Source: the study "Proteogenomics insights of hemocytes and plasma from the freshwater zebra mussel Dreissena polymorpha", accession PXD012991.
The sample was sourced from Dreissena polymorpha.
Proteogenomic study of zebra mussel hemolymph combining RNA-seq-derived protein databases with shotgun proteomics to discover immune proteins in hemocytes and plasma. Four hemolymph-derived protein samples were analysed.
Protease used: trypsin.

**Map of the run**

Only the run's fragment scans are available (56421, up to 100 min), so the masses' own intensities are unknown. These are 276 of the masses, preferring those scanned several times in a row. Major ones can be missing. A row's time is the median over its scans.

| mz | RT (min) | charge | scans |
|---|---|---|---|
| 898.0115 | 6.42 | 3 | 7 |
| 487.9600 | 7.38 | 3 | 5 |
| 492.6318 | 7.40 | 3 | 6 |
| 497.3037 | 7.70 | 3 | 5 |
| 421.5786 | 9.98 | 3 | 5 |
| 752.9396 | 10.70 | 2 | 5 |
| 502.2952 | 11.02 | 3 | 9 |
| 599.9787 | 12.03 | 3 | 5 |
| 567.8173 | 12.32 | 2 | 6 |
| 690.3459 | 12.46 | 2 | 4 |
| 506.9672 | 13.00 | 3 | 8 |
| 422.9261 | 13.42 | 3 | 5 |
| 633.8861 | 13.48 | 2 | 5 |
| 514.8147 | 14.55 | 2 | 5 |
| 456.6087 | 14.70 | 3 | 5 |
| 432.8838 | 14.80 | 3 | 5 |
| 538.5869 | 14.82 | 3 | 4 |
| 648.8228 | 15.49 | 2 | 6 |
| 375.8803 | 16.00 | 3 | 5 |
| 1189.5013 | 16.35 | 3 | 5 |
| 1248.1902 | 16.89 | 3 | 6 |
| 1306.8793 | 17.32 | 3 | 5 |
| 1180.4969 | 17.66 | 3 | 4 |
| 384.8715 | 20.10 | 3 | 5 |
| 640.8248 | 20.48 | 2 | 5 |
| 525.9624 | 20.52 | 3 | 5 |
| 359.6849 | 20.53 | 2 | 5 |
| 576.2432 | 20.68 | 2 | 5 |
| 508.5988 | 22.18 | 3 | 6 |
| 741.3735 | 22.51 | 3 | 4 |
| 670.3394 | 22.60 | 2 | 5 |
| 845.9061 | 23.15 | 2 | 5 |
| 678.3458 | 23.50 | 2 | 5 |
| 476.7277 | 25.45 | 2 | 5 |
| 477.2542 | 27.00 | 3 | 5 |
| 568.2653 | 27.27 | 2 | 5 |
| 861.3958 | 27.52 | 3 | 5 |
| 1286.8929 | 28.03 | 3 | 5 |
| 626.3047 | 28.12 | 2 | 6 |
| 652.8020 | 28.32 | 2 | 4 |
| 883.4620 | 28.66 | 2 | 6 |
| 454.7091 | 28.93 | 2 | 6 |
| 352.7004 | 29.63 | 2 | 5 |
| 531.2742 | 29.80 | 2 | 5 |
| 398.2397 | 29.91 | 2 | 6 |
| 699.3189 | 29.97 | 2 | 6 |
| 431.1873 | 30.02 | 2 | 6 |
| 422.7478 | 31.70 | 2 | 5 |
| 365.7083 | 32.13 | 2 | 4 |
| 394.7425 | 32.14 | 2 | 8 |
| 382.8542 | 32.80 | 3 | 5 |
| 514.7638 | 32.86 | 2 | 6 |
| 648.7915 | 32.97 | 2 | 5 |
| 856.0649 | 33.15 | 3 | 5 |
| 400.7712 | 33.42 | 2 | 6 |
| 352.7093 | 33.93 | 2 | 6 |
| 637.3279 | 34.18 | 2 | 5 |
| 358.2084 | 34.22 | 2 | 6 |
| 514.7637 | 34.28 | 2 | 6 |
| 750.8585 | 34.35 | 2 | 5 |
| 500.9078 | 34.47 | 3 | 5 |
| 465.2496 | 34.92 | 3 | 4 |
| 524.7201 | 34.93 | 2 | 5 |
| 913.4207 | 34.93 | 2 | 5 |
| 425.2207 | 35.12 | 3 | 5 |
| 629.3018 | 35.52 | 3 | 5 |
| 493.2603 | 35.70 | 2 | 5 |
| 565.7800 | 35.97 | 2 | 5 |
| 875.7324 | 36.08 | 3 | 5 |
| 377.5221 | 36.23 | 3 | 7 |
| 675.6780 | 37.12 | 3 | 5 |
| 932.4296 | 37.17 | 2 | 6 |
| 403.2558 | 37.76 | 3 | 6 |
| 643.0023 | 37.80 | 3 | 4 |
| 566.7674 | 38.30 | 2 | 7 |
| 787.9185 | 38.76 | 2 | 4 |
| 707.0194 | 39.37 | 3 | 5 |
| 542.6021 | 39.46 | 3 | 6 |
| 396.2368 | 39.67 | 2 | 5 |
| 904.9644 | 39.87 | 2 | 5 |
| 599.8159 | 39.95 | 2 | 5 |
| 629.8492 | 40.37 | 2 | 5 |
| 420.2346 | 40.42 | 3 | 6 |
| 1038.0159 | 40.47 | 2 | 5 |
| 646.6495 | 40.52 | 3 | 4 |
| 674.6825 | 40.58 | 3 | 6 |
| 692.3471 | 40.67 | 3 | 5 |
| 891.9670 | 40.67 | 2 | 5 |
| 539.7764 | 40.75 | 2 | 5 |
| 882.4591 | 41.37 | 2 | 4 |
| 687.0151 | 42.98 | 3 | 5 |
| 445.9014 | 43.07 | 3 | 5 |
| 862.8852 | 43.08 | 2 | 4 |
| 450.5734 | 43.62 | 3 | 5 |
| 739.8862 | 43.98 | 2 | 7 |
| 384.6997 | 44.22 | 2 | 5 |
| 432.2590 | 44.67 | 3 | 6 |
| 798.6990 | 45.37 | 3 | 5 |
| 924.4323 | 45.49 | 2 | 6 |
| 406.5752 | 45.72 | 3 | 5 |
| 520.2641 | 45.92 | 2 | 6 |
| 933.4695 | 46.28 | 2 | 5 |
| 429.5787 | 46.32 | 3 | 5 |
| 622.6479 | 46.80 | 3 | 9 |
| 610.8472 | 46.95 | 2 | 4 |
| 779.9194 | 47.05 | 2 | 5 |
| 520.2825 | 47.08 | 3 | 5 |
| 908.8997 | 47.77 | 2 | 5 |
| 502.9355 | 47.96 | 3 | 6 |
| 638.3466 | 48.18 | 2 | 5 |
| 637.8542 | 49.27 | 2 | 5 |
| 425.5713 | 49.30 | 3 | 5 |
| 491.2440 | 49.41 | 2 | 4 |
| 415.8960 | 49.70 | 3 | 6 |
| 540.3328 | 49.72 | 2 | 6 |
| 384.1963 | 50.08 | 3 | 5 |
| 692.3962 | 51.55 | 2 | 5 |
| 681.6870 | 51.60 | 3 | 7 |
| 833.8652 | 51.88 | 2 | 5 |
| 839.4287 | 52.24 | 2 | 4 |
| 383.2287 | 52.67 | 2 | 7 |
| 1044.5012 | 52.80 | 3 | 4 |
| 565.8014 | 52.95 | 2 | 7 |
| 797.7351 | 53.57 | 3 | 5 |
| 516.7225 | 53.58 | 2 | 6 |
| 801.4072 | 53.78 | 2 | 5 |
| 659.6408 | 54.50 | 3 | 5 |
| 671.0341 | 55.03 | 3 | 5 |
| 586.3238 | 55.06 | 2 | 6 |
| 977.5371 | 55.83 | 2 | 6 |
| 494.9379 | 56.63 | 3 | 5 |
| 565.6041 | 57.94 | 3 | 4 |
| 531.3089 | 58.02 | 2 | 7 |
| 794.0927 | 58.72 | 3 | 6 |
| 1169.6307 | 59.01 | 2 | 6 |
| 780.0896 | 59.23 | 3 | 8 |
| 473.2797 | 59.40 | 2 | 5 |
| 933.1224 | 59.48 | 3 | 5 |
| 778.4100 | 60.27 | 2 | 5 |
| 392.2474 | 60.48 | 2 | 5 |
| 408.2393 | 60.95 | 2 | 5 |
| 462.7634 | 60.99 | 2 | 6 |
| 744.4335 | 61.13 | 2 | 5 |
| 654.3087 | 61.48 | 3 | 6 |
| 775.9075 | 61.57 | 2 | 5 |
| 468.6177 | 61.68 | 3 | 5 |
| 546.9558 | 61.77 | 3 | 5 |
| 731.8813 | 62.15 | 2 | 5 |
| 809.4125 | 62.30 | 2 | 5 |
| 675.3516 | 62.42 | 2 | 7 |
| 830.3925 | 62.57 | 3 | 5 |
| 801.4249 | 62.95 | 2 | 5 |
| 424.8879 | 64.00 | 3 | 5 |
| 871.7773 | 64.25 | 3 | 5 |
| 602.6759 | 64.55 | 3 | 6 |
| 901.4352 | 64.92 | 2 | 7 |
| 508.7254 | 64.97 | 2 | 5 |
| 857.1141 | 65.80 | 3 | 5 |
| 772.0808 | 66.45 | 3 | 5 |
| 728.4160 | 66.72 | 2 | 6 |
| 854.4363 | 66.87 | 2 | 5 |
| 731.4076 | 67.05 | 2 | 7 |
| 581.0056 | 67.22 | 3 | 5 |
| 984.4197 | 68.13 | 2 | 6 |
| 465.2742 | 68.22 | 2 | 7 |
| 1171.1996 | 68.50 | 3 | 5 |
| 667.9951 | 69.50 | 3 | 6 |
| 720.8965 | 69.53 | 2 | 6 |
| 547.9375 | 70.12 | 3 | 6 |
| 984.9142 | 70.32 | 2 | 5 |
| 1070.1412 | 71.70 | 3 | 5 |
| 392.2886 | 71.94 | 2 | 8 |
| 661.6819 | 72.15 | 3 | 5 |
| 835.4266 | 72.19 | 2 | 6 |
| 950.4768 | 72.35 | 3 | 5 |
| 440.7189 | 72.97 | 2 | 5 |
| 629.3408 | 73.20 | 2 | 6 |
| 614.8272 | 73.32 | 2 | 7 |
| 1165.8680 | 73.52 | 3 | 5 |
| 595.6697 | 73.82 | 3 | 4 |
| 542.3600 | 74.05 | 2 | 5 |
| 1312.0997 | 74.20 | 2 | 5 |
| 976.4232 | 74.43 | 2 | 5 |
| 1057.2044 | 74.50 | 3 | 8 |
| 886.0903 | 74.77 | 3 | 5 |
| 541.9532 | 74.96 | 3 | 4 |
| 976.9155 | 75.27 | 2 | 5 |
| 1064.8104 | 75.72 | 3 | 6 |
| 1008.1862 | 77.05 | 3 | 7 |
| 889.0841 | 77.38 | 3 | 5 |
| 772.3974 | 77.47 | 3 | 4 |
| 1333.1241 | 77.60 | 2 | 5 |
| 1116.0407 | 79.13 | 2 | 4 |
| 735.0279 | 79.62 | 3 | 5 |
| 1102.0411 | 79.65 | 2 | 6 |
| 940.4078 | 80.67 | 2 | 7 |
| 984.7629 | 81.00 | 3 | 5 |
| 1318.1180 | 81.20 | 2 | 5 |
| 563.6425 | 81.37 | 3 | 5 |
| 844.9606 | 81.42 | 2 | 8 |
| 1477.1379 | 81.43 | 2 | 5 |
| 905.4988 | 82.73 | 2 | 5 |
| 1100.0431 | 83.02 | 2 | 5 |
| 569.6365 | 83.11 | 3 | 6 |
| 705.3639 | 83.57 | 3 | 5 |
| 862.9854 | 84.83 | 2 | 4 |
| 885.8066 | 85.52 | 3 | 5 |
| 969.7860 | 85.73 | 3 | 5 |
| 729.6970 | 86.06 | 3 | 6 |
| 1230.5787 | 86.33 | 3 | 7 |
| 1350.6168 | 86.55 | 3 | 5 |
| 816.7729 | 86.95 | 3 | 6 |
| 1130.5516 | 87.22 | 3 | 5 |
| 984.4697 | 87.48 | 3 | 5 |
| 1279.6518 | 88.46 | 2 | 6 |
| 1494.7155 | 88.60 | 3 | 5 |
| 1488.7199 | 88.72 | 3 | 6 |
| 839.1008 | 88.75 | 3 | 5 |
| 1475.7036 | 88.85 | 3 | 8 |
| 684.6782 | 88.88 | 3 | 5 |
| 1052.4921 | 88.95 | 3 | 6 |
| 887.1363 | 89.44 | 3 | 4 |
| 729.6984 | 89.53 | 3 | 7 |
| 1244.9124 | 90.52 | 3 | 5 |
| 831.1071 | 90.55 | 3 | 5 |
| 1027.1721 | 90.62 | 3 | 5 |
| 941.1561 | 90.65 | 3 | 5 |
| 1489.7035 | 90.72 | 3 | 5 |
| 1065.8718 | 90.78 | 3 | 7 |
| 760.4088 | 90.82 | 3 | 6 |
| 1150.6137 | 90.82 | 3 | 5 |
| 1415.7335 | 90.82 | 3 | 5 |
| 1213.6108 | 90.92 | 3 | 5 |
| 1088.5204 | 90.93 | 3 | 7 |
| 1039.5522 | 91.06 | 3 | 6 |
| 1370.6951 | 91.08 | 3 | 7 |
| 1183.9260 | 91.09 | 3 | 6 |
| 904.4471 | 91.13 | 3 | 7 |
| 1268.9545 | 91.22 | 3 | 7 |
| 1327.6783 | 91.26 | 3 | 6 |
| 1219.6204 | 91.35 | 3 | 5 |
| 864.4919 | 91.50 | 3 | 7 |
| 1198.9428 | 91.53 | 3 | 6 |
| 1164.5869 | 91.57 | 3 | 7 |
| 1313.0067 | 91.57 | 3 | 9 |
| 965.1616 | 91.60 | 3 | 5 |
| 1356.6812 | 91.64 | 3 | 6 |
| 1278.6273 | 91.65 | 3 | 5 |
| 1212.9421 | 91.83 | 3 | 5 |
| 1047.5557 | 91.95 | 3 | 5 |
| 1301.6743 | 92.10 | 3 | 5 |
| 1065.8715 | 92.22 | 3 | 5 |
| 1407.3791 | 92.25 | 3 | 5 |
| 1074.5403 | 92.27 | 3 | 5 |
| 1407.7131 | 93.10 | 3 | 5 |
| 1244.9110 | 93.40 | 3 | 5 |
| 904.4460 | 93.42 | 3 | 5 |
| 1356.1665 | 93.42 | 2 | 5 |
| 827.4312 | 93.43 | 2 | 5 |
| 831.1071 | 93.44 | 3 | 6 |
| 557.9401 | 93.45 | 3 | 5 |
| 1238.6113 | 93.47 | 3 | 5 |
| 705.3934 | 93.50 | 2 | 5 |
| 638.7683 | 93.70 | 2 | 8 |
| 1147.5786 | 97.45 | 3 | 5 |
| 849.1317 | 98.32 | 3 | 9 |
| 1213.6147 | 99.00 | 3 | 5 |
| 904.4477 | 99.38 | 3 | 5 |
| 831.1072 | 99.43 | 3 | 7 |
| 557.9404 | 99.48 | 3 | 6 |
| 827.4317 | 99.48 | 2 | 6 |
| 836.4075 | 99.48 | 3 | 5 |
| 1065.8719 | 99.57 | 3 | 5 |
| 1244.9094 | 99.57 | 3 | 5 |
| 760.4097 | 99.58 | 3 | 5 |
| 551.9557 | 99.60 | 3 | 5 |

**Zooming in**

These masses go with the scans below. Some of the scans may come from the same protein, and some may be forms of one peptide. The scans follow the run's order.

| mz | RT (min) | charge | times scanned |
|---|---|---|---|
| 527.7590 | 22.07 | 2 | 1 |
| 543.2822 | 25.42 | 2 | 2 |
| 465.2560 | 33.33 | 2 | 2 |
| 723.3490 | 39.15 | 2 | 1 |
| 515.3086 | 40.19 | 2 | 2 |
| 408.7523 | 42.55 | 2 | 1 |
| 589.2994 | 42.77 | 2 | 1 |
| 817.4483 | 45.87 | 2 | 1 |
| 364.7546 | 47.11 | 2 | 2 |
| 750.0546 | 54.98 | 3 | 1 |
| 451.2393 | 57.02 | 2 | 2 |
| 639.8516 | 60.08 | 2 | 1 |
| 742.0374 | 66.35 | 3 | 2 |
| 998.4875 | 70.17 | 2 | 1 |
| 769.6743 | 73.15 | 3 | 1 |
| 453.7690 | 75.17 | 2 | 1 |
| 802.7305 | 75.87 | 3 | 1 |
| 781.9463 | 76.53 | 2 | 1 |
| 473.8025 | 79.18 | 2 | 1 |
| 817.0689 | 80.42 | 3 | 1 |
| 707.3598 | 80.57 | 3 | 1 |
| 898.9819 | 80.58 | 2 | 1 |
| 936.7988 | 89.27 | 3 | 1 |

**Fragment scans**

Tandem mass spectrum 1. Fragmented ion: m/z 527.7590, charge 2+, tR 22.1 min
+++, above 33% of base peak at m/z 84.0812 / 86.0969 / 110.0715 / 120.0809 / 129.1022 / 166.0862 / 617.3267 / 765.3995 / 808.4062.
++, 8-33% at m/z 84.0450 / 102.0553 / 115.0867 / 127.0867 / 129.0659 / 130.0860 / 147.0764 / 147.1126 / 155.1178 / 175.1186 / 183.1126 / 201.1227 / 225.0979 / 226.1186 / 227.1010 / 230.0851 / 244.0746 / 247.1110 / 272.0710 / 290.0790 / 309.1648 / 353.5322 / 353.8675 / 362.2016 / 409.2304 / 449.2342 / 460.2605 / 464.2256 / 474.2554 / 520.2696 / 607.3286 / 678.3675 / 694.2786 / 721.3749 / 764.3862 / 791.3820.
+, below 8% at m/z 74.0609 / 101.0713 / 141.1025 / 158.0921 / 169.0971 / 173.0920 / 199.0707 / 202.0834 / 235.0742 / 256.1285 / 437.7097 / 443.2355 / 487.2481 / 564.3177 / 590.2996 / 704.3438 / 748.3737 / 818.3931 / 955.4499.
Peak identities: y1 (175.1186), y3 (460.2605), y4 (607.3286), y5 (721.3749), y6 (808.4062), y7 (955.4499), b2 (247.1110), y1-17 (158.0921), y3-17 (443.2355), y4-17 (590.2996), y5-17 (704.3438), y6-17 (791.3820), b2-64 (183.1126), imm F (120.0809)
Suggested sequence: VM[+15.9949]SNFNK[+43.0058]R, probability 0.90
Protein: Malic enzyme N-terminal domain-containing protein (DPMN_050876, A0A9D4CID9)

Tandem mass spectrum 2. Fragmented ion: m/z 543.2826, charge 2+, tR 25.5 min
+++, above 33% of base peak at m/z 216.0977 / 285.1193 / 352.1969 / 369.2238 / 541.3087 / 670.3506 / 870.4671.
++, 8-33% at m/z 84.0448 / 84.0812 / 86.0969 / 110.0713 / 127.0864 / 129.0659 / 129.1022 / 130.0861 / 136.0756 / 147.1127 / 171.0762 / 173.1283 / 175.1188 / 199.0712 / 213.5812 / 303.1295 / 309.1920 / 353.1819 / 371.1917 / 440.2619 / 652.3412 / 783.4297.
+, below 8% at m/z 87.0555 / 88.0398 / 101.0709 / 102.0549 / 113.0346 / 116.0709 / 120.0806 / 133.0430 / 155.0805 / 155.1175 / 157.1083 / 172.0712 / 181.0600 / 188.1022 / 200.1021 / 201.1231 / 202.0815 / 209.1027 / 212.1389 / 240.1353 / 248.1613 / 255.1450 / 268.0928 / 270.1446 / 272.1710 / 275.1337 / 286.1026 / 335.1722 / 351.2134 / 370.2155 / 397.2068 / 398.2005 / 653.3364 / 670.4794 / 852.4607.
Peak identities: y1 (175.1188), y2 (272.1710), y3 (369.2238), y4 (440.2619), y5 (541.3087), y6 (670.3506), y7 (783.4297), y8 (870.4671), b2 (216.0977), b3 (303.1295), y1-18 (157.1083), y2-17 (255.1450), y3-18 (351.2134), y3-17 (352.1969), y6-18 (652.3412), y8-18 (852.4607), b2-17 (199.0712), b3-18 (285.1193), b3-17 (286.1026), b4-18 (398.2005), a2 (188.1022), a3 (275.1337), int. SI-28 (173.1283), int. SI (201.1231), int. NS (202.0815), int. TAP (270.1446), imm E-18 (84.0448), imm L/I (86.0969), imm N (87.0555), imm E (102.0549)
Suggested sequence: TNSIETAPPR, probability 0.99
Protein: dihydropyrimidinase (DPMN_006551, A0A9D4MVN4)

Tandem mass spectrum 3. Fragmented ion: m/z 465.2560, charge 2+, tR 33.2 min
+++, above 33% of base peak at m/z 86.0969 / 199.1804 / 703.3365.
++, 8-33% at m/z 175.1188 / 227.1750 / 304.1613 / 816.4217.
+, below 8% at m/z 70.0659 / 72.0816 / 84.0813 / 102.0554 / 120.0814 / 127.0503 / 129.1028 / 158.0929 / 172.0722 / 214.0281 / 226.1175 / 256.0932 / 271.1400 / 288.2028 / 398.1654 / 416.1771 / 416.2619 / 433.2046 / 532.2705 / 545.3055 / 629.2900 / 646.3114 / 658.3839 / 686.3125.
Peak identities: y1 (175.1188), y2 (304.1613), y3 (433.2046), y4 (532.2705), y5 (646.3114), y6 (703.3365), y7 (816.4217), b2 (227.1750), y1-17 (158.0929), y3-17 (416.1771), y5-17 (629.2900), y6-17 (686.3125), a2 (199.1804), int. GN (172.0722), int. GNV (271.1400), imm V (72.0816), imm L/I (86.0969), imm E (102.0554)
Suggested sequence: LLGNVEER, probability 0.99
Protein: Uncharacterized protein (DPMN_025020, A0A9D4LSH6)

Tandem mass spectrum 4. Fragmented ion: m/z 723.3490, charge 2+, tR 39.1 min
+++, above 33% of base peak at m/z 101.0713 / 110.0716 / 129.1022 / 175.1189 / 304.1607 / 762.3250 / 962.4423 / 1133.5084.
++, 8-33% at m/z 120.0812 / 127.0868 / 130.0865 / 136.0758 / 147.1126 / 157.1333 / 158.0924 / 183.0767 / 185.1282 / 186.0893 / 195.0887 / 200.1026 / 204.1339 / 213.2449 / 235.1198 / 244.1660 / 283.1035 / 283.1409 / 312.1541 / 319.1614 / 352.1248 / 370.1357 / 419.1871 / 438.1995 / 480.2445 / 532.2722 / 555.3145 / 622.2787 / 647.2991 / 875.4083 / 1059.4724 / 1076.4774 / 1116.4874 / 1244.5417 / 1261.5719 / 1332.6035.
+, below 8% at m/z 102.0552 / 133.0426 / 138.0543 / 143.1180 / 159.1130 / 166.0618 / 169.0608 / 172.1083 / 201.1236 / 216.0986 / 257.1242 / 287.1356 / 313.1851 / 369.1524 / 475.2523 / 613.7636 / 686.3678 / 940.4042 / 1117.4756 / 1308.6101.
Peak identities: y1 (175.1189), y2 (304.1607), y3 (419.1871), y4 (532.2722), y5 (647.2991), y6 (762.3250), y7 (875.4083), y8 (962.4423), y9 (1076.4774), y10 (1133.5084), y11 (1261.5719), y12 (1332.6035), b2 (185.1282), b3 (313.1851), y1-17 (158.0924), y2-17 (287.1356), y10-17 (1116.4874), y11-17 (1244.5417), y11-18^2 (622.2787), a2 (157.1333), int. AQ-28 (172.1083), int. AQ (200.1026), int. SI (201.1236), int. AQG (257.1242), imm Q (101.0713), imm E (102.0552)
Suggested sequence: IAQGNSIDDIDER, probability 0.99
Protein: SAM domain-containing protein (DPMN_159617, A0A9D4IQV0)

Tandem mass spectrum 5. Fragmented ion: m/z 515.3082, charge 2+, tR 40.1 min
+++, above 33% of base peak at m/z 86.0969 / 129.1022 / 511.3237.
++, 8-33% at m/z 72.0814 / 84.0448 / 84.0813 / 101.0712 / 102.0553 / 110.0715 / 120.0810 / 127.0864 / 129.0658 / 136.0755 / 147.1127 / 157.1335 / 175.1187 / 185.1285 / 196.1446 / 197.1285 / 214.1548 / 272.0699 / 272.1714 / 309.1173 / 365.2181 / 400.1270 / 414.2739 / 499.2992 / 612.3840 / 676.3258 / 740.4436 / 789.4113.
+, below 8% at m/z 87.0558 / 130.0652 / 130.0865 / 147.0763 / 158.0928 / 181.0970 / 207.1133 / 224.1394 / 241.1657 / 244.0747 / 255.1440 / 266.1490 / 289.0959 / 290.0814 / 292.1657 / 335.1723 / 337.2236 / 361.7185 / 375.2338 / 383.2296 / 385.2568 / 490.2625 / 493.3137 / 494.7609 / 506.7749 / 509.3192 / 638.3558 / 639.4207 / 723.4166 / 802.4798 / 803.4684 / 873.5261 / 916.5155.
Peak identities: none
Suggested sequence: no reliable match

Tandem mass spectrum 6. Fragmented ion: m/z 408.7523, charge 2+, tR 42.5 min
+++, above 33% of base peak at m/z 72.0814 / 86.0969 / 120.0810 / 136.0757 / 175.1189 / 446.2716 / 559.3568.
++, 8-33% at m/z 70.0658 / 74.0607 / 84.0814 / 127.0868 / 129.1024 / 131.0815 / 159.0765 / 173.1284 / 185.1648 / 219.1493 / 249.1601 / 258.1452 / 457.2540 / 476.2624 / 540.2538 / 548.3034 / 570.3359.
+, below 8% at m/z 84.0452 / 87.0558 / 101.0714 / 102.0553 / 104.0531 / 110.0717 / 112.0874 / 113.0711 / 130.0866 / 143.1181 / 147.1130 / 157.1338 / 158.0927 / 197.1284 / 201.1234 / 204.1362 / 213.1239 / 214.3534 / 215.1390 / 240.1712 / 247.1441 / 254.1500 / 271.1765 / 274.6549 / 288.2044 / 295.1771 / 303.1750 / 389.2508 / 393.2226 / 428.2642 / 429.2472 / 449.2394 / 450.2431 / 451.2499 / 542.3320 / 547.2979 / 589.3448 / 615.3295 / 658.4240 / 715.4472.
Peak identities: y1 (175.1189), y2 (288.2044), y3 (389.2508), y4 (446.2716), y5 (559.3568), y6 (658.4240), y7 (715.4472), b2 (159.0765), b3 (258.1452), y1-17 (158.0927), y2-17 (271.1765), y4-18 (428.2642), y4-17 (429.2472), y5-17 (542.3320), a1 (74.0607), a2 (131.0815), int. TL-18 (197.1284), int. TL (215.1390), imm V (72.0814), imm L/I (86.0969), imm R-17 (112.0874)
Suggested sequence: TGVLGTLR, probability 0.99
Protein: SAM domain-containing protein (DPMN_159617, A0A9D4IQV0)

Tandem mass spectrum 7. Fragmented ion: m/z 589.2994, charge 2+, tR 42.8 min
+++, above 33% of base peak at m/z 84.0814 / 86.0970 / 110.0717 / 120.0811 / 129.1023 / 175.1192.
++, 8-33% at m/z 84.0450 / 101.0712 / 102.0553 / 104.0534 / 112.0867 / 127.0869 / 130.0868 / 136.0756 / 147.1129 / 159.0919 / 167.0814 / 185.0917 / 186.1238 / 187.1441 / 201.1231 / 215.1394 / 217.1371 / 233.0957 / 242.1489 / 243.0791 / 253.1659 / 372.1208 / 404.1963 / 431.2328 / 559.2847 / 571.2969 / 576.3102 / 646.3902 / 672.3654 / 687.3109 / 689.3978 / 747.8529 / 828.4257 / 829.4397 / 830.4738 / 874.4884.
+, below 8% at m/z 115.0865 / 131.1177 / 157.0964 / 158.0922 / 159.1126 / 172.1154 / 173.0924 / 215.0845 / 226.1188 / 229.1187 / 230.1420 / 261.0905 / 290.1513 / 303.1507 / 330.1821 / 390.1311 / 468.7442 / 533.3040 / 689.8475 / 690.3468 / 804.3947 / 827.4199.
Peak identities: y1 (175.1192), y4 (576.3102), y5 (689.3978), b2 (261.0905), b3 (390.1311), y1-17 (158.0922), y4-17 (559.2847), y5-17 (672.3654), b2-18 (243.0791), b3-18 (372.1208), a1 (102.0553), a2 (233.0957), imm E-18 (84.0450), imm L/I (86.0970), imm M (104.0534), imm R-17 (112.0867)
Suggested sequence: EMEVLTK[+43.0058]ER, probability 0.90
Protein: dihydropyrimidinase (DPMN_006551, A0A9D4MVN4)

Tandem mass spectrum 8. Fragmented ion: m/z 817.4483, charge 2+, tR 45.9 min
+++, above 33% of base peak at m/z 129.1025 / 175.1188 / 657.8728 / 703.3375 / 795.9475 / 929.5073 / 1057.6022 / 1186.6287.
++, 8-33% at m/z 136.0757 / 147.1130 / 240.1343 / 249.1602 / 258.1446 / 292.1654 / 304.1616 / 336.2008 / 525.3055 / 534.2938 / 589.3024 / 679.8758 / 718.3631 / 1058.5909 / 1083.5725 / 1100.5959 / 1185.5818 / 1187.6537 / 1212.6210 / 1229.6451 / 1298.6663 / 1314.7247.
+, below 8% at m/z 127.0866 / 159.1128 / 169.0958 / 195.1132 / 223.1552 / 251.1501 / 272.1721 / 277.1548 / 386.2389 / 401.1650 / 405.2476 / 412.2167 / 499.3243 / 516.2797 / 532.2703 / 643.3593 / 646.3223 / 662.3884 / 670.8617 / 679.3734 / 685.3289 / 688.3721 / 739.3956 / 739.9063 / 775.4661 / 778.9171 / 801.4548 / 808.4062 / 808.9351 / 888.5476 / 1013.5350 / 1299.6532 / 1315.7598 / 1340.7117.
Relative to scan 3, this peptide measures about 704.38 Da heavier. Shared peaks include scan 3's y1, y2, y4, y5 and y6.
Peak identities: y1 (175.1188), y2 (304.1616), y4 (532.2703), y5 (646.3223), y6 (703.3375), y8 (929.5073), y9 (1100.5959), y10 (1229.6451), y11^2 (679.3734), b2 (277.1548), b3 (405.2476), b4 (534.2938), y6-18 (685.3289), y9-17 (1083.5725), y10-17 (1212.6210), y11-17 (1340.7117), y11-17^2 (670.8617), b4-18 (516.2797), b5-17 (688.3721), b6-17 (801.4548), a2 (249.1602), prec-17^2 (808.9351), int. KE-18 (240.1343), int. KE (258.1446), int. YK (292.1654), imm Y (136.0757)
Suggested sequence: LYKEK[+43.0058]LLGNVEER, probability 0.90
Protein: Uncharacterized protein (DPMN_025020, A0A9D4LSH6)

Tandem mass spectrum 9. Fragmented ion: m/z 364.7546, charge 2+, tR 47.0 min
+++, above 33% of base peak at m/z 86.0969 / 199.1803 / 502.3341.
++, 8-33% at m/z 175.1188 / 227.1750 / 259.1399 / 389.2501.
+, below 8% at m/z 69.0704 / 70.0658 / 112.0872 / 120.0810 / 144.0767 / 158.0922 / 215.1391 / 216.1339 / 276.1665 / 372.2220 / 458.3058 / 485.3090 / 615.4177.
Peak identities: y4 (389.2501), y5 (502.3341), y6 (615.4177), b2 (227.1750), y4-17 (372.2220), y5-17 (485.3090), a2 (199.1803), imm L/I (86.0969)
Suggested sequence: LLIKGGK, probability 0.60
Protein: dihydropyrimidinase (DPMN_006551, A0A9D4MVN4), if the peptide is right

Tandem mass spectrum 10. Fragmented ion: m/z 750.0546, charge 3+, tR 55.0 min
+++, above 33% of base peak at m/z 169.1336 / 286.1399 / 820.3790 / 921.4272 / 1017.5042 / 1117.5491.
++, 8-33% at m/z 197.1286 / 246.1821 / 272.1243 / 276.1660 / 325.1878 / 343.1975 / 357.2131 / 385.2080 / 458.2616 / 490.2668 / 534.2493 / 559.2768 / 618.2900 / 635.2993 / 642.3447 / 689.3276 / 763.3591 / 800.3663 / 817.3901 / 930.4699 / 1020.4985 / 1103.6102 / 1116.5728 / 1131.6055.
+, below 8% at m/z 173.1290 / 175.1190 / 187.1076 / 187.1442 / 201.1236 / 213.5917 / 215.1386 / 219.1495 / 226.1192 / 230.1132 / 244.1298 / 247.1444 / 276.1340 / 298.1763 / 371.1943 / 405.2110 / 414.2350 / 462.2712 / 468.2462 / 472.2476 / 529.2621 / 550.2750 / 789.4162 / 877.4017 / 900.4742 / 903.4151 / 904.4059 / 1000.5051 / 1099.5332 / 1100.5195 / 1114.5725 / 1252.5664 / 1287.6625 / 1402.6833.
Peak identities: y1 (175.1190), y2 (276.1660), y3 (405.2110), y4 (534.2493), y5 (635.2993), y6 (763.3591), y7 (820.3790), y8 (921.4272), y9 (1020.4985), y10 (1117.5491), y10^2 (559.2768), y12 (1287.6625), y13 (1402.6833), y18^2 (1017.5042), b2 (215.1386), b3 (343.1975), b4 (490.2668), b10 (1131.6055), y8-18 (903.4151), y8-17 (904.4059), y10-18 (1099.5332), y10-17 (1100.5195), y10-18^2 (550.2750), b2-18 (197.1286), b3-18 (325.1878), b9-18 (1000.5051), b10-17 (1114.5725), a2 (187.1442), a4 (462.2712), a10 (1103.6102), int. VT-28 (173.1290), int. VT (201.1236), int. TQ (230.1132), int. DK (244.1298), int. QF (276.1340), int. DGL (286.1399), int. PVT (298.1763), int. IDK (357.2131), int. KDGL (414.2350)
Suggested sequence: LTQFIDKDGLPVTGQTEETR, probability 0.99
Protein: Calcium/calmodulin-dependent protein kinase II association-domain domain-containing protein (DPMN_037043, A0A9D4MBW7)

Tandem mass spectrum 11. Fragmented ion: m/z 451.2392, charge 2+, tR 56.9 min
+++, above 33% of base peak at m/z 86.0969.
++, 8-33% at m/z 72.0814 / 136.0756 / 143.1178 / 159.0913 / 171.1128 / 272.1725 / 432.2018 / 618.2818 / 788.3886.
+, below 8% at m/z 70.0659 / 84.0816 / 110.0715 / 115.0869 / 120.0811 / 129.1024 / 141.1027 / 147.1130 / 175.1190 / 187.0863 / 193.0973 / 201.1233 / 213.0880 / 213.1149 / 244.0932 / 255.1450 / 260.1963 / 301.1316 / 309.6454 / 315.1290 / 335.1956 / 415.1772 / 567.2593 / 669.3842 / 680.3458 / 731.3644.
Peak identities: y1 (175.1190), y2 (272.1725), y3 (432.2018), y4 (618.2818), y4^2 (309.6454), y5 (731.3644), y6 (788.3886), b2 (171.1128), y2-17 (255.1450), y3-17 (415.1772), y4-17^2 (301.1316), a2 (143.1178), imm P (70.0659), imm L/I (86.0969), imm W (159.0913)
Suggested sequence: LGLWC[+57.0215]PR, probability 0.99
Protein: Uncharacterized protein (DPMN_088509, A0A9D4QXY3)

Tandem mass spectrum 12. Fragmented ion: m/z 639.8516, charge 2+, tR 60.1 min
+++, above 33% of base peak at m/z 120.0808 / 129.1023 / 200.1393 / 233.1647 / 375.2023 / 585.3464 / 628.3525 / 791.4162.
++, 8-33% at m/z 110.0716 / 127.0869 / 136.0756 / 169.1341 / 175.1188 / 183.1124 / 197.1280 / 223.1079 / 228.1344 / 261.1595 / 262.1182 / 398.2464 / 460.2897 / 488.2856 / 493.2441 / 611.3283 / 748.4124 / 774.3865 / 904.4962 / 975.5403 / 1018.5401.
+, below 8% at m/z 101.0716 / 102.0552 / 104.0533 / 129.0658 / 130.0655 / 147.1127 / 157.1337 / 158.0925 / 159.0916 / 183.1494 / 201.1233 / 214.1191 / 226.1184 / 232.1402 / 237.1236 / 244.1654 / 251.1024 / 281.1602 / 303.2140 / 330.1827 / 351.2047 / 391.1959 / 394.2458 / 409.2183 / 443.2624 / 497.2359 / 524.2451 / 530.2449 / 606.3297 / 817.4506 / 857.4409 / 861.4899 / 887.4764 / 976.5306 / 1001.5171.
Peak identities: y1 (175.1188), y2 (232.1402), y5 (628.3525), y6 (791.4162), y7 (904.4962), y8 (1018.5401), b2 (261.1595), b3 (375.2023), b4 (488.2856), y1-17 (158.0925), y5-17 (611.3283), y6-17 (774.3865), y7-17 (887.4764), y8-17 (1001.5171), a2 (233.1647), a4 (460.2897), int. NI-28 (200.1393), int. PQ (226.1184), int. NI (228.1344), int. FN (262.1182), int. NIY (391.1959), imm Q (101.0716), imm F (120.0808), imm Y (136.0756)
Suggested sequence: LFNIYPQK[+43.0058]GR, probability 0.90
Protein: dihydropyrimidinase (DPMN_006551, A0A9D4MVN4)

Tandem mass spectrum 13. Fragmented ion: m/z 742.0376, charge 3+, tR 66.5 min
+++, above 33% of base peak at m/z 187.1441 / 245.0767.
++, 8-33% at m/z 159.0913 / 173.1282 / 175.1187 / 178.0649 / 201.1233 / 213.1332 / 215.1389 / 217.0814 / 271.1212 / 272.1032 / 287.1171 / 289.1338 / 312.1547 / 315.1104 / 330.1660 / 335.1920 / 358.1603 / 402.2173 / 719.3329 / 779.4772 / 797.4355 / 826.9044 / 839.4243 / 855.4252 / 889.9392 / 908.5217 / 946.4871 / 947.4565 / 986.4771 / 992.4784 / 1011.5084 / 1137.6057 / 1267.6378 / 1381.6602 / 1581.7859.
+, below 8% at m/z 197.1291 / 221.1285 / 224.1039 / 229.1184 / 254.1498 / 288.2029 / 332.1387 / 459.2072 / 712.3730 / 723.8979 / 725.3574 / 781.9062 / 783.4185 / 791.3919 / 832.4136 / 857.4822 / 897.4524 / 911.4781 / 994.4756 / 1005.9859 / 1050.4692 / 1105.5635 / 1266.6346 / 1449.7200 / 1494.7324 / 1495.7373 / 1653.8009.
Peak identities: y6 (779.4772), y7 (908.5217), y10 (1266.6346), y11 (1381.6602), y12 (1494.7324), y13 (1581.7859), y13^2 (791.3919), y14^2 (826.9044), b2 (215.1389), b3 (330.1660), b4 (459.2072), b2-18 (197.1291), b3-18 (312.1547), a2 (187.1441), int. IDE (358.1603), y10 isotope (1267.6378), y12 isotope (1495.7373)
Suggested sequence: TIDEIASIDENDESLRLYK, probability 0.99
Protein: Uncharacterized protein (DPMN_025020, A0A9D4LSH6)

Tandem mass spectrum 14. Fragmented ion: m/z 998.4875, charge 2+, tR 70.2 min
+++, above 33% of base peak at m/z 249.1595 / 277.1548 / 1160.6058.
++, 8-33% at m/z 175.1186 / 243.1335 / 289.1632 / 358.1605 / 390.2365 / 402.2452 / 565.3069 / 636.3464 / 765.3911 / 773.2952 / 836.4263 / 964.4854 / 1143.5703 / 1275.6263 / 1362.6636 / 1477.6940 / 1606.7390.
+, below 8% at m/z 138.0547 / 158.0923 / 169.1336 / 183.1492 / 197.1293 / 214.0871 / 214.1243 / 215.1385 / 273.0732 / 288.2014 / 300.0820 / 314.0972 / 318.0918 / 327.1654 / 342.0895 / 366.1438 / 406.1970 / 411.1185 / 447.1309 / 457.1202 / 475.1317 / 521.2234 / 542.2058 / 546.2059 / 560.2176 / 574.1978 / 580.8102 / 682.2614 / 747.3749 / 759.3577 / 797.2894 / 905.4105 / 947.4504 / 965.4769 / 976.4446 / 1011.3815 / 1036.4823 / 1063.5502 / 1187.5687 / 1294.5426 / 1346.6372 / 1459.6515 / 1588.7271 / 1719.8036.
Peak identities: y1 (175.1186), y2 (289.1632), y3 (402.2452), y4 (565.3069), y5 (636.3464), y6 (765.3911), y7 (836.4263), y8 (964.4854), y9 (1063.5502), y10 (1160.6058), y10^2 (580.8102), y11 (1275.6263), y12 (1362.6636), y13 (1477.6940), y14 (1606.7390), y15 (1719.8036), b2 (277.1548), b3 (390.2365), y1-17 (158.0923), y6-18 (747.3749), y8-17 (947.4504), y10-17 (1143.5703), y14-18 (1588.7271), a2 (249.1595), int. PV-28 (169.1336), int. PV (197.1293), int. LE-28 (215.1385), int. LE (243.1335), int. DSD-18 (300.0820), int. DSD (318.0918), int. LED (358.1605), int. YLE (406.1970), int. YLED (521.2234)
Suggested sequence: LYLEDSDPVQAEAYINR, probability 0.99
Protein: COP9 signalosome complex subunit 4 (DPMN_027047, A0A9D4LSC8)

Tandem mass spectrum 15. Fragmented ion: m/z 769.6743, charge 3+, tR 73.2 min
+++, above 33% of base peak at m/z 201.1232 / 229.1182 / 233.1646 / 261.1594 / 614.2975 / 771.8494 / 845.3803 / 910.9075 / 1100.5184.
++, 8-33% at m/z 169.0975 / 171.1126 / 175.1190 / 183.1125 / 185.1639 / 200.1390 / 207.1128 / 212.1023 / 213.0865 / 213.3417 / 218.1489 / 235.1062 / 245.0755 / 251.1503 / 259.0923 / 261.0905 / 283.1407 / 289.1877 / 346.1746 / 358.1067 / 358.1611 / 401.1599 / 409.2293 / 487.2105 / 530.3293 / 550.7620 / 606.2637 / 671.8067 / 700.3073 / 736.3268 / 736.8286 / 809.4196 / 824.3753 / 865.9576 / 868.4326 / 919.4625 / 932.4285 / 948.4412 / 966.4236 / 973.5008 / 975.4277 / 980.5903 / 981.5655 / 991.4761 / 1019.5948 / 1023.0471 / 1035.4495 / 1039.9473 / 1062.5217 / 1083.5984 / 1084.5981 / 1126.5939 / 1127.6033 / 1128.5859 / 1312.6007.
Peak identities: y1 (175.1190), y7 (868.4326), y10^2 (614.2975), y11^2 (671.8067), y12^2 (736.3268), y13^2 (771.8494), y14^2 (845.3803), y15^2 (910.9075), y16^2 (975.4277), y17^2 (1039.9473), b2 (229.1182), b3 (358.1611), y16-18^2 (966.4236), a2 (201.1232), int. ED (245.0755), int. EE (259.0923), int. EM (261.0905), y12^2 isotope (736.8286)
Suggested sequence: DLEEMFAEDVMEEHREAAR, probability 0.99
Protein: mitogen-activated protein kinase kinase (DPMN_110400, A0A9D4KBZ0)

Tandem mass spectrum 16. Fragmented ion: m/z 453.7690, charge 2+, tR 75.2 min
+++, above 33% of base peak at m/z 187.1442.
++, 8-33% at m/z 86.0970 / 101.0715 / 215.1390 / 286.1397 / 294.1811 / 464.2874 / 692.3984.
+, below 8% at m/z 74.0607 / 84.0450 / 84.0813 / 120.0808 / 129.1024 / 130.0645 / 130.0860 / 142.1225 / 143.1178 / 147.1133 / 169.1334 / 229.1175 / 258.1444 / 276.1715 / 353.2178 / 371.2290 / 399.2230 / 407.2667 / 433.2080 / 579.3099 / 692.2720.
Peak identities: y1 (147.1133), y2 (294.1811), y3 (407.2667), y4 (464.2874), y5 (579.3099), y6 (692.3984), b2 (215.1390), y1-18 (129.1024), y1-17 (130.0860), y2-18 (276.1715), a1 (74.0607), a2 (187.1442), int. LD (229.1175), int. LDG (286.1397), int. ILDG (399.2230), int. DGIF (433.2080), imm K-17 (84.0813), imm L/I (86.0970), imm F (120.0808)
Suggested sequence: TILDGIFK, probability 0.99
Protein: COP9 signalosome complex subunit 4 (DPMN_027047, A0A9D4LSC8)

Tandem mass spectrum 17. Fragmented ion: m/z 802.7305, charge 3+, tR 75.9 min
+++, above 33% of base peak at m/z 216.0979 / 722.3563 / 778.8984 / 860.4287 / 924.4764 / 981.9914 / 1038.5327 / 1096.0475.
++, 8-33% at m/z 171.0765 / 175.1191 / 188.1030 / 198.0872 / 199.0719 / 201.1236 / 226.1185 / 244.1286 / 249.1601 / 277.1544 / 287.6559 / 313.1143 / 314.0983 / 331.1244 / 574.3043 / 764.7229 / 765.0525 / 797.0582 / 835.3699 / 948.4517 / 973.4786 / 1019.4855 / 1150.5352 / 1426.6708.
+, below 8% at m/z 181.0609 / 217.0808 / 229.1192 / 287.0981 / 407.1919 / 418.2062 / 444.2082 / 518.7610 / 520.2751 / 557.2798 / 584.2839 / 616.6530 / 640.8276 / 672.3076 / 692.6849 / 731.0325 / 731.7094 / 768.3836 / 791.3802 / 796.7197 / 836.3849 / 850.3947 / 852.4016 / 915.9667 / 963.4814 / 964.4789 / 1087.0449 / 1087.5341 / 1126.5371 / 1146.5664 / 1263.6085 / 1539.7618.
Peak identities: y1 (175.1191), y3 (418.2062), y4 (574.3043), y4^2 (287.6559), y6 (852.4016), y8^2 (518.7610), y9^2 (584.2839), y10^2 (640.8276), y11^2 (722.3563), y12^2 (778.8984), y13^2 (860.4287), y14^2 (924.4764), y15^2 (981.9914), y16^2 (1038.5327), y17^2 (1096.0475), y17^3 (731.0325), y18^2 (1146.5664), b2 (216.0979), b3 (331.1244), b4 (444.2082), b7 (850.3947), b8 (963.4814), b9 (1126.5371), y4-17 (557.2798), y5-17 (672.3076), y6-17 (835.3699), y7-17 (948.4517), y8-17 (1019.4855), y9-17 (1150.5352), y10-17 (1263.6085), y11-17 (1426.6708), y12-17 (1539.7618), y14-17^2 (915.9667), y15-17^2 (973.4786), y17-18^2 (1087.0449), y17-17^2 (1087.5341), b2-18 (198.0872), b2-17 (199.0719), b3-18 (313.1143), b3-17 (314.0983), a2 (188.1030), prec-18^3 (796.7197), prec-17^3 (797.0582), int. DI-28 (201.1236), int. TD (217.0808), int. DI (229.1192), int. DK (244.1286), int. YI-28 (249.1601), int. YI (277.1544), int. DKY (407.1919), int. IDKY (520.2751), b8 isotope (964.4789)
Suggested sequence: NTDIDKYIYLMALYDRNER, probability 0.99
Protein: Malic enzyme N-terminal domain-containing protein (DPMN_050876, A0A9D4CID9)

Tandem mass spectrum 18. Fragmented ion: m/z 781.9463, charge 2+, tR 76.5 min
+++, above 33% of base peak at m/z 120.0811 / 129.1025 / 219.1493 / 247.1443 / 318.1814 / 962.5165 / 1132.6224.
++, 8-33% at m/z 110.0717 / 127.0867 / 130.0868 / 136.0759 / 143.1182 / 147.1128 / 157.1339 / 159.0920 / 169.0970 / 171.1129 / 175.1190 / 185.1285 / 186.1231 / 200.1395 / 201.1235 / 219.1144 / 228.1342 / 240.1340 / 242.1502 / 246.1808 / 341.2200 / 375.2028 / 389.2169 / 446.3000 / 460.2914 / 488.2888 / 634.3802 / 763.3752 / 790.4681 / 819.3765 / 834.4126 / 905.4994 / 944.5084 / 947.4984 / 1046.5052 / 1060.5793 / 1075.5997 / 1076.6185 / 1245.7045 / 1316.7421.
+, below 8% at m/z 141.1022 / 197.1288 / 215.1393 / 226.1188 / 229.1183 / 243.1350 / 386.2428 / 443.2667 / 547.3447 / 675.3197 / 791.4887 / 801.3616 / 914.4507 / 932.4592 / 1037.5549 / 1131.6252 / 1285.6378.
Peak identities: y1 (147.1128), y2 (246.1808), y4 (446.3000), y5 (547.3447), y6 (634.3802), y8 (790.4681), y9 (905.4994), y10 (962.5165), y11 (1075.5997), y12 (1132.6224), y13 (1245.7045), y14 (1316.7421), b2 (247.1443), b3 (318.1814), b5 (488.2888), y1-18 (129.1025), y1-17 (130.0868), y10-18 (944.5084), a2 (219.1493), a5 (460.2914), int. LG-28 (143.1182), int. AL-28 (157.1339), int. LG (171.1129), int. AL (185.1285), int. SL (201.1235), int. FA (219.1144), int. GIG (228.1342), int. ALG (242.1502), int. LGIG (341.2200), int. FALG (389.2169), imm F (120.0811)
Suggested sequence: VFALGIGDGVSTSLVK, probability 0.99
Protein: von Willebrand factor A domain-containing protein 5A-like (DPMN_108447, A0A9D4K8V2)

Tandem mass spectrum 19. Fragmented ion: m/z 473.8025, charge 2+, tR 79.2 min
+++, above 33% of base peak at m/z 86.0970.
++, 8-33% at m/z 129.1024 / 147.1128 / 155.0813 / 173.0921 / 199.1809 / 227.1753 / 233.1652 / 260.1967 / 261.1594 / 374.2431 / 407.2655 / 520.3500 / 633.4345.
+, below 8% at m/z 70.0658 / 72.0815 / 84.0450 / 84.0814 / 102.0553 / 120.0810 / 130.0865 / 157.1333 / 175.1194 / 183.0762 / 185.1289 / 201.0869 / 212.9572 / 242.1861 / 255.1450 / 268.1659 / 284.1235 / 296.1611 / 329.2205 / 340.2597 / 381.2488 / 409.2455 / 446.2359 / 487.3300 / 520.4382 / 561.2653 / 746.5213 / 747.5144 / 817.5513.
Peak identities: y1 (147.1128), y2 (260.1967), y3 (407.2655), y4 (520.3500), y5 (633.4345), y6 (746.5213), y7 (817.5513), b2 (201.0869), y1-18 (129.1024), y1-17 (130.0865), y2-18 (242.1861), b2-18 (183.0762), b3-18 (296.1611), b4-18 (409.2455), a1 (102.0553), a2 (173.0921), int. AL-28 (157.1333), int. AL (185.1289), int. LL-28 (199.1809), int. LL (227.1753), int. LF-28 (233.1652), int. LF (261.1594), int. LLL (340.2597), int. LLF (374.2431), int. LLLF (487.3300), imm E-18 (84.0450), imm K-17 (84.0814), imm L/I (86.0970), imm F (120.0810)
Suggested sequence: EALLLFLK, probability 0.99
Protein: von Willebrand factor A domain-containing protein 5A-like (DPMN_108447, A0A9D4K8V2)

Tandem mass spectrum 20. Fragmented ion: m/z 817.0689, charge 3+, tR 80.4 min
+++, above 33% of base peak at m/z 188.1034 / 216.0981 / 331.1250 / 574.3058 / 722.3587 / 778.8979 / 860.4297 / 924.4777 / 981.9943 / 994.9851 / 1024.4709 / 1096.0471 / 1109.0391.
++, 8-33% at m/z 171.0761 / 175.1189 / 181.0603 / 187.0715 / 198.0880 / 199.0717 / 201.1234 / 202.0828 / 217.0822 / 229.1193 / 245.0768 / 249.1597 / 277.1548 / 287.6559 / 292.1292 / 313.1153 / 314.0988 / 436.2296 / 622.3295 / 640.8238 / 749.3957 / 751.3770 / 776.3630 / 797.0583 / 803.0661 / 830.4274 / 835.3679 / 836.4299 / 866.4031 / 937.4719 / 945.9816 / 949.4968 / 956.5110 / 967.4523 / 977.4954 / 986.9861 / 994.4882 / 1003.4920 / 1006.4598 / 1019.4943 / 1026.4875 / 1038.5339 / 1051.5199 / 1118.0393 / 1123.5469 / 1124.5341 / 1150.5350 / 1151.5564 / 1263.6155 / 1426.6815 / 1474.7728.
Against scan 17, this peptide measures about 43.02 Da heavier. Shared peaks include that scan's b3, y1, y4, y4^2, y10^2, y11^2, y12^2 and y13^2. Shifted by that mass, divided by the ion's charge: that scan's y14^2 to 945.9816, y15^2 to 1003.4920.
Peak identities: y1 (175.1189), y4 (574.3058), y4^2 (287.6559), y10^2 (640.8238), y11^2 (722.3587), y12^2 (778.8979), y13^2 (860.4297), y14^2 (945.9816), y15^2 (1003.4920), b2 (216.0981), b3 (331.1250), y6-17 (835.3679), y8-17 (1019.4943), y9-17 (1150.5350), y10-17 (1263.6155), y11-17 (1426.6815), y14-17^2 (937.4719), y15-18^2 (994.4882), y15-17^2 (994.9851), y16-17^2 (1051.5199), y17-17^2 (1109.0391), b2-18 (198.0880), b2-17 (199.0717), b3-18 (313.1153), b3-17 (314.0988), a2 (188.1034), int. DI-28 (201.1234), int. TD (217.0822), int. DI (229.1193), int. YI-28 (249.1597), int. YI (277.1548)
Suggested sequence: NTDIDK[+43.0058]YIYLMALYDRNER, probability 0.90
Protein: Malic enzyme N-terminal domain-containing protein (DPMN_050876, A0A9D4CID9)

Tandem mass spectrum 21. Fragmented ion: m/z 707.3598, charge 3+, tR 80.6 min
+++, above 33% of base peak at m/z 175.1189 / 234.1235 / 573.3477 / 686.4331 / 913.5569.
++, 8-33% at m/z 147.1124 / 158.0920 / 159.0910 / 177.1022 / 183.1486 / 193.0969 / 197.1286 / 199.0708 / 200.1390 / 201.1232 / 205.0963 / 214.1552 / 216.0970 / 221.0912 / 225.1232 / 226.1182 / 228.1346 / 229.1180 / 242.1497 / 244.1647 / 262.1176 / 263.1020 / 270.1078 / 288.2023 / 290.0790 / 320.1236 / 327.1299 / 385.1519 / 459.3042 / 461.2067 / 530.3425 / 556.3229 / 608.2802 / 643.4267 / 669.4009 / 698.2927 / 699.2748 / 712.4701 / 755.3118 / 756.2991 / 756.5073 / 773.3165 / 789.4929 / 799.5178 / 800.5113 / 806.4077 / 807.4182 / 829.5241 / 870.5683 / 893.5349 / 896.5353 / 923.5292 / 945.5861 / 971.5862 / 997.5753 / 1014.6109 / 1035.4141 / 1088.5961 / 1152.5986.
Peak identities: y1 (175.1189), y2 (288.2023), y3 (459.3042), y4 (573.3477), y5 (686.4331), y6 (799.5178), y7 (913.5569), y8 (1014.6109), b2 (242.1497), b7 (773.3165), b9 (1035.4141), y1-17 (158.0920), y4-17 (556.3229), y5-17 (669.4009), y7-17 (896.5353), y8-17 (997.5753), b2-17 (225.1232), b3-17 (385.1519), b6-18 (698.2927), b6-17 (699.2748), b7-18 (755.3118), b7-17 (756.2991), a2 (214.1552), int. GF-28 (177.1022), int. NI-28 (200.1390), int. GF (205.0963), int. TN (216.0970), int. NI (228.1346), int. FD (263.1020), int. C[+57.0215]E (290.0790), int. GFD (320.1236)
Suggested sequence: QLC[+57.0215]ENAGFDATNILNK[+43.0058]LR, probability 0.90
Protein: TCP-1-eta (DPMN_098691, A0A9D4R5Q7)

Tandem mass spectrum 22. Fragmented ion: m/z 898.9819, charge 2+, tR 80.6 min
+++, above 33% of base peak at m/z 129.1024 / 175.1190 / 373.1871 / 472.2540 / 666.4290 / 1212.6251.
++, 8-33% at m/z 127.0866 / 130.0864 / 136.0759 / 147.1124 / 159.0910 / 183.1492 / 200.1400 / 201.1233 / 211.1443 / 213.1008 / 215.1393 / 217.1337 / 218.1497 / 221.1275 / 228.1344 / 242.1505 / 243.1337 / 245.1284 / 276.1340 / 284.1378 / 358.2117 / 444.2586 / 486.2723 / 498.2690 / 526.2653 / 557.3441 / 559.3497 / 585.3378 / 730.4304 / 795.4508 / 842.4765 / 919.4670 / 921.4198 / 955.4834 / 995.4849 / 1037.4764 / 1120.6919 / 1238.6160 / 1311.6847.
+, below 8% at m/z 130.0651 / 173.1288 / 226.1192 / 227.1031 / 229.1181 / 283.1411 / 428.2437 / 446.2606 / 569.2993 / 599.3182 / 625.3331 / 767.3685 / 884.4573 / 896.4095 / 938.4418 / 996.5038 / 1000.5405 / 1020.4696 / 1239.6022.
Peak identities: y1 (147.1124), y2 (218.1497), y4 (446.2606), y5 (559.3497), y7 (842.4765), y9 (1000.5405), y11 (1212.6251), y12 (1311.6847), b2 (211.1443), b3 (358.2117), b4 (486.2723), b5 (585.3378), b8 (884.4573), b9 (955.4834), b11 (1238.6160), y1-18 (129.1024), y1-17 (130.0864), y2-18 (200.1400), y2-17 (201.1233), y4-18 (428.2437), a2 (183.1492), a5 (557.3441), int. PFQ (373.1871), int. PFQV (472.2540), int. PWIE (526.2653), int. PWIEV (625.3331), imm W (159.0910)
Suggested sequence: IPFQVPDSAPWIEVAK, probability 0.99
Protein: SH2 domain-containing protein (DPMN_079460, A0A9D3YT53)

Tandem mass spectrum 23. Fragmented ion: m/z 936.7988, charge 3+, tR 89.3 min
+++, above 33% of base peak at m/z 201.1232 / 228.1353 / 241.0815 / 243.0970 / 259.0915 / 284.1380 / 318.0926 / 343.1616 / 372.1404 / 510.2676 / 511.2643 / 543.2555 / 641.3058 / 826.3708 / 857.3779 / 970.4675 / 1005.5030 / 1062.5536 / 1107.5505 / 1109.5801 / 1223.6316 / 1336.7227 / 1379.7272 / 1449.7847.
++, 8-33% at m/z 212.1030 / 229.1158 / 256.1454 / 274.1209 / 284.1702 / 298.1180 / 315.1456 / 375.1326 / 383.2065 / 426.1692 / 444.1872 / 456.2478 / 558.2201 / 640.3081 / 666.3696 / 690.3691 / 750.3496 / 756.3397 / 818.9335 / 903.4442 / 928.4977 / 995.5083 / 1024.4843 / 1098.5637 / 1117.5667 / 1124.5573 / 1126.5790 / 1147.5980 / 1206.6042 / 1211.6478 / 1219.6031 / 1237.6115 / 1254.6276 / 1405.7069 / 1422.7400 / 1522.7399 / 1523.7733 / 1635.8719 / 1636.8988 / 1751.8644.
Peak identities: y2 (284.1702), y4 (510.2676), y5 (666.3696), y9 (1109.5801), y10 (1223.6316), y11 (1336.7227), y12 (1449.7847), y13 (1635.8719), y16^2 (1005.5030), b2 (243.0970), b3 (372.1404), b4 (558.2201), y10-17 (1206.6042), y18-17^2 (1117.5667), int. C[+57.0215]VD (375.1326), int. RPE (383.2065), int. EWQ (444.1872)
Suggested sequence: [+42.0106]-AEEWQLC[+57.0215]VDWLLNC[+57.0215]GILRPEHK, probability 0.90
Protein: Calponin-homology (CH) domain-containing protein (DPMN_146774, A0A9D4J2P1)

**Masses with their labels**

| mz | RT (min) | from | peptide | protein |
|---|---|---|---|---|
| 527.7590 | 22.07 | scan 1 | VM[+15.9949]SNFNK[+43.0058]R | Malic enzyme N-terminal domain-containing protein (A0A9D4CID9) |
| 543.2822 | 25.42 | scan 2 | TNSIETAPPR | dihydropyrimidinase (A0A9D4MVN4) |
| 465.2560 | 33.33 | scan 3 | LLGNVEER | Uncharacterized protein (A0A9D4LSH6) |
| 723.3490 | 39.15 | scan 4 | IAQGNSIDDIDER | SAM domain-containing protein (A0A9D4IQV0) |
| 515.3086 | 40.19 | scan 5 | unknown | - |
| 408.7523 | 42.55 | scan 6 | TGVLGTLR | SAM domain-containing protein (A0A9D4IQV0) |
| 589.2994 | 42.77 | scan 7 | EMEVLTK[+43.0058]ER | dihydropyrimidinase (A0A9D4MVN4) |
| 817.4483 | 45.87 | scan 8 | LYKEK[+43.0058]LLGNVEER | Uncharacterized protein (A0A9D4LSH6) |
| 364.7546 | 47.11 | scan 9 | LLIKGGK (uncertain) | dihydropyrimidinase (A0A9D4MVN4), if the peptide is right |
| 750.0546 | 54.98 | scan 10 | LTQFIDKDGLPVTGQTEETR | Calcium/calmodulin-dependent protein kinase II association-domain domain-containing protein (A0A9D4MBW7) |
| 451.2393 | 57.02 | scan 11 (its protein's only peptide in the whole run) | LGLWC[+57.0215]PR | Uncharacterized protein (A0A9D4QXY3) (rests on one peptide) |
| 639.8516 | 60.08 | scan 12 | LFNIYPQK[+43.0058]GR | dihydropyrimidinase (A0A9D4MVN4) |
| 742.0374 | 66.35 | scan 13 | TIDEIASIDENDESLRLYK | Uncharacterized protein (A0A9D4LSH6) |
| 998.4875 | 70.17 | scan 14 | LYLEDSDPVQAEAYINR | COP9 signalosome complex subunit 4 (A0A9D4LSC8) |
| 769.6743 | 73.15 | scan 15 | DLEEMFAEDVMEEHREAAR | mitogen-activated protein kinase kinase (A0A9D4KBZ0) |
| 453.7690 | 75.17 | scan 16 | TILDGIFK | COP9 signalosome complex subunit 4 (A0A9D4LSC8) |
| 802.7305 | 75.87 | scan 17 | NTDIDKYIYLMALYDRNER | Malic enzyme N-terminal domain-containing protein (A0A9D4CID9) |
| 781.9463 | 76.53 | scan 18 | VFALGIGDGVSTSLVK | von Willebrand factor A domain-containing protein 5A-like (A0A9D4K8V2) |
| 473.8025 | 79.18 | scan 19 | EALLLFLK | von Willebrand factor A domain-containing protein 5A-like (A0A9D4K8V2) |
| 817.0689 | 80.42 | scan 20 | NTDIDK[+43.0058]YIYLMALYDRNER | Malic enzyme N-terminal domain-containing protein (A0A9D4CID9) |
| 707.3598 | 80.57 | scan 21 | QLC[+57.0215]ENAGFDATNILNK[+43.0058]LR | TCP-1-eta (A0A9D4R5Q7) |
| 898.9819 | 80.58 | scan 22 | IPFQVPDSAPWIEVAK | SH2 domain-containing protein (A0A9D3YT53) |
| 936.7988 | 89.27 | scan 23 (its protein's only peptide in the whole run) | [+42.0106]-AEEWQLC[+57.0215]VDWLLNC[+57.0215]GILRPEHK | Calponin-homology (CH) domain-containing protein (A0A9D4J2P1) (rests on one peptide) |

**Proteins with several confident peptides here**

- Scans 1, 17 and 20: 2 peptides of Malic enzyme N-terminal domain-containing protein (DPMN_050876, A0A9D4CID9). These scans cover residues 21-47 of its 84 residues.
- Scans 2, 7 and 12: 3 peptides of dihydropyrimidinase (DPMN_006551, A0A9D4MVN4). These scans cover residues 141-149, 381-390 and 498-507 of its 574 residues. Scan 9 may belong here too.
- Scans 3, 8 and 13: 3 peptides of Uncharacterized protein (DPMN_025020, A0A9D4LSH6). These scans cover residues 26-54 of its 60 residues.
- Scans 4 and 6: 2 peptides of SAM domain-containing protein (DPMN_159617, A0A9D4IQV0). These scans cover residues 380-400 of its 552 residues.
- Scans 14 and 16: 2 peptides of COP9 signalosome complex subunit 4 (DPMN_027047, A0A9D4LSC8). These scans cover residues 27-34 and 154-170 of its 407 residues.
- Scans 18 and 19: 2 peptides of von Willebrand factor A domain-containing protein 5A-like (DPMN_108447, A0A9D4K8V2). These scans cover residues 308-315 and 412-427 of its 675 residues.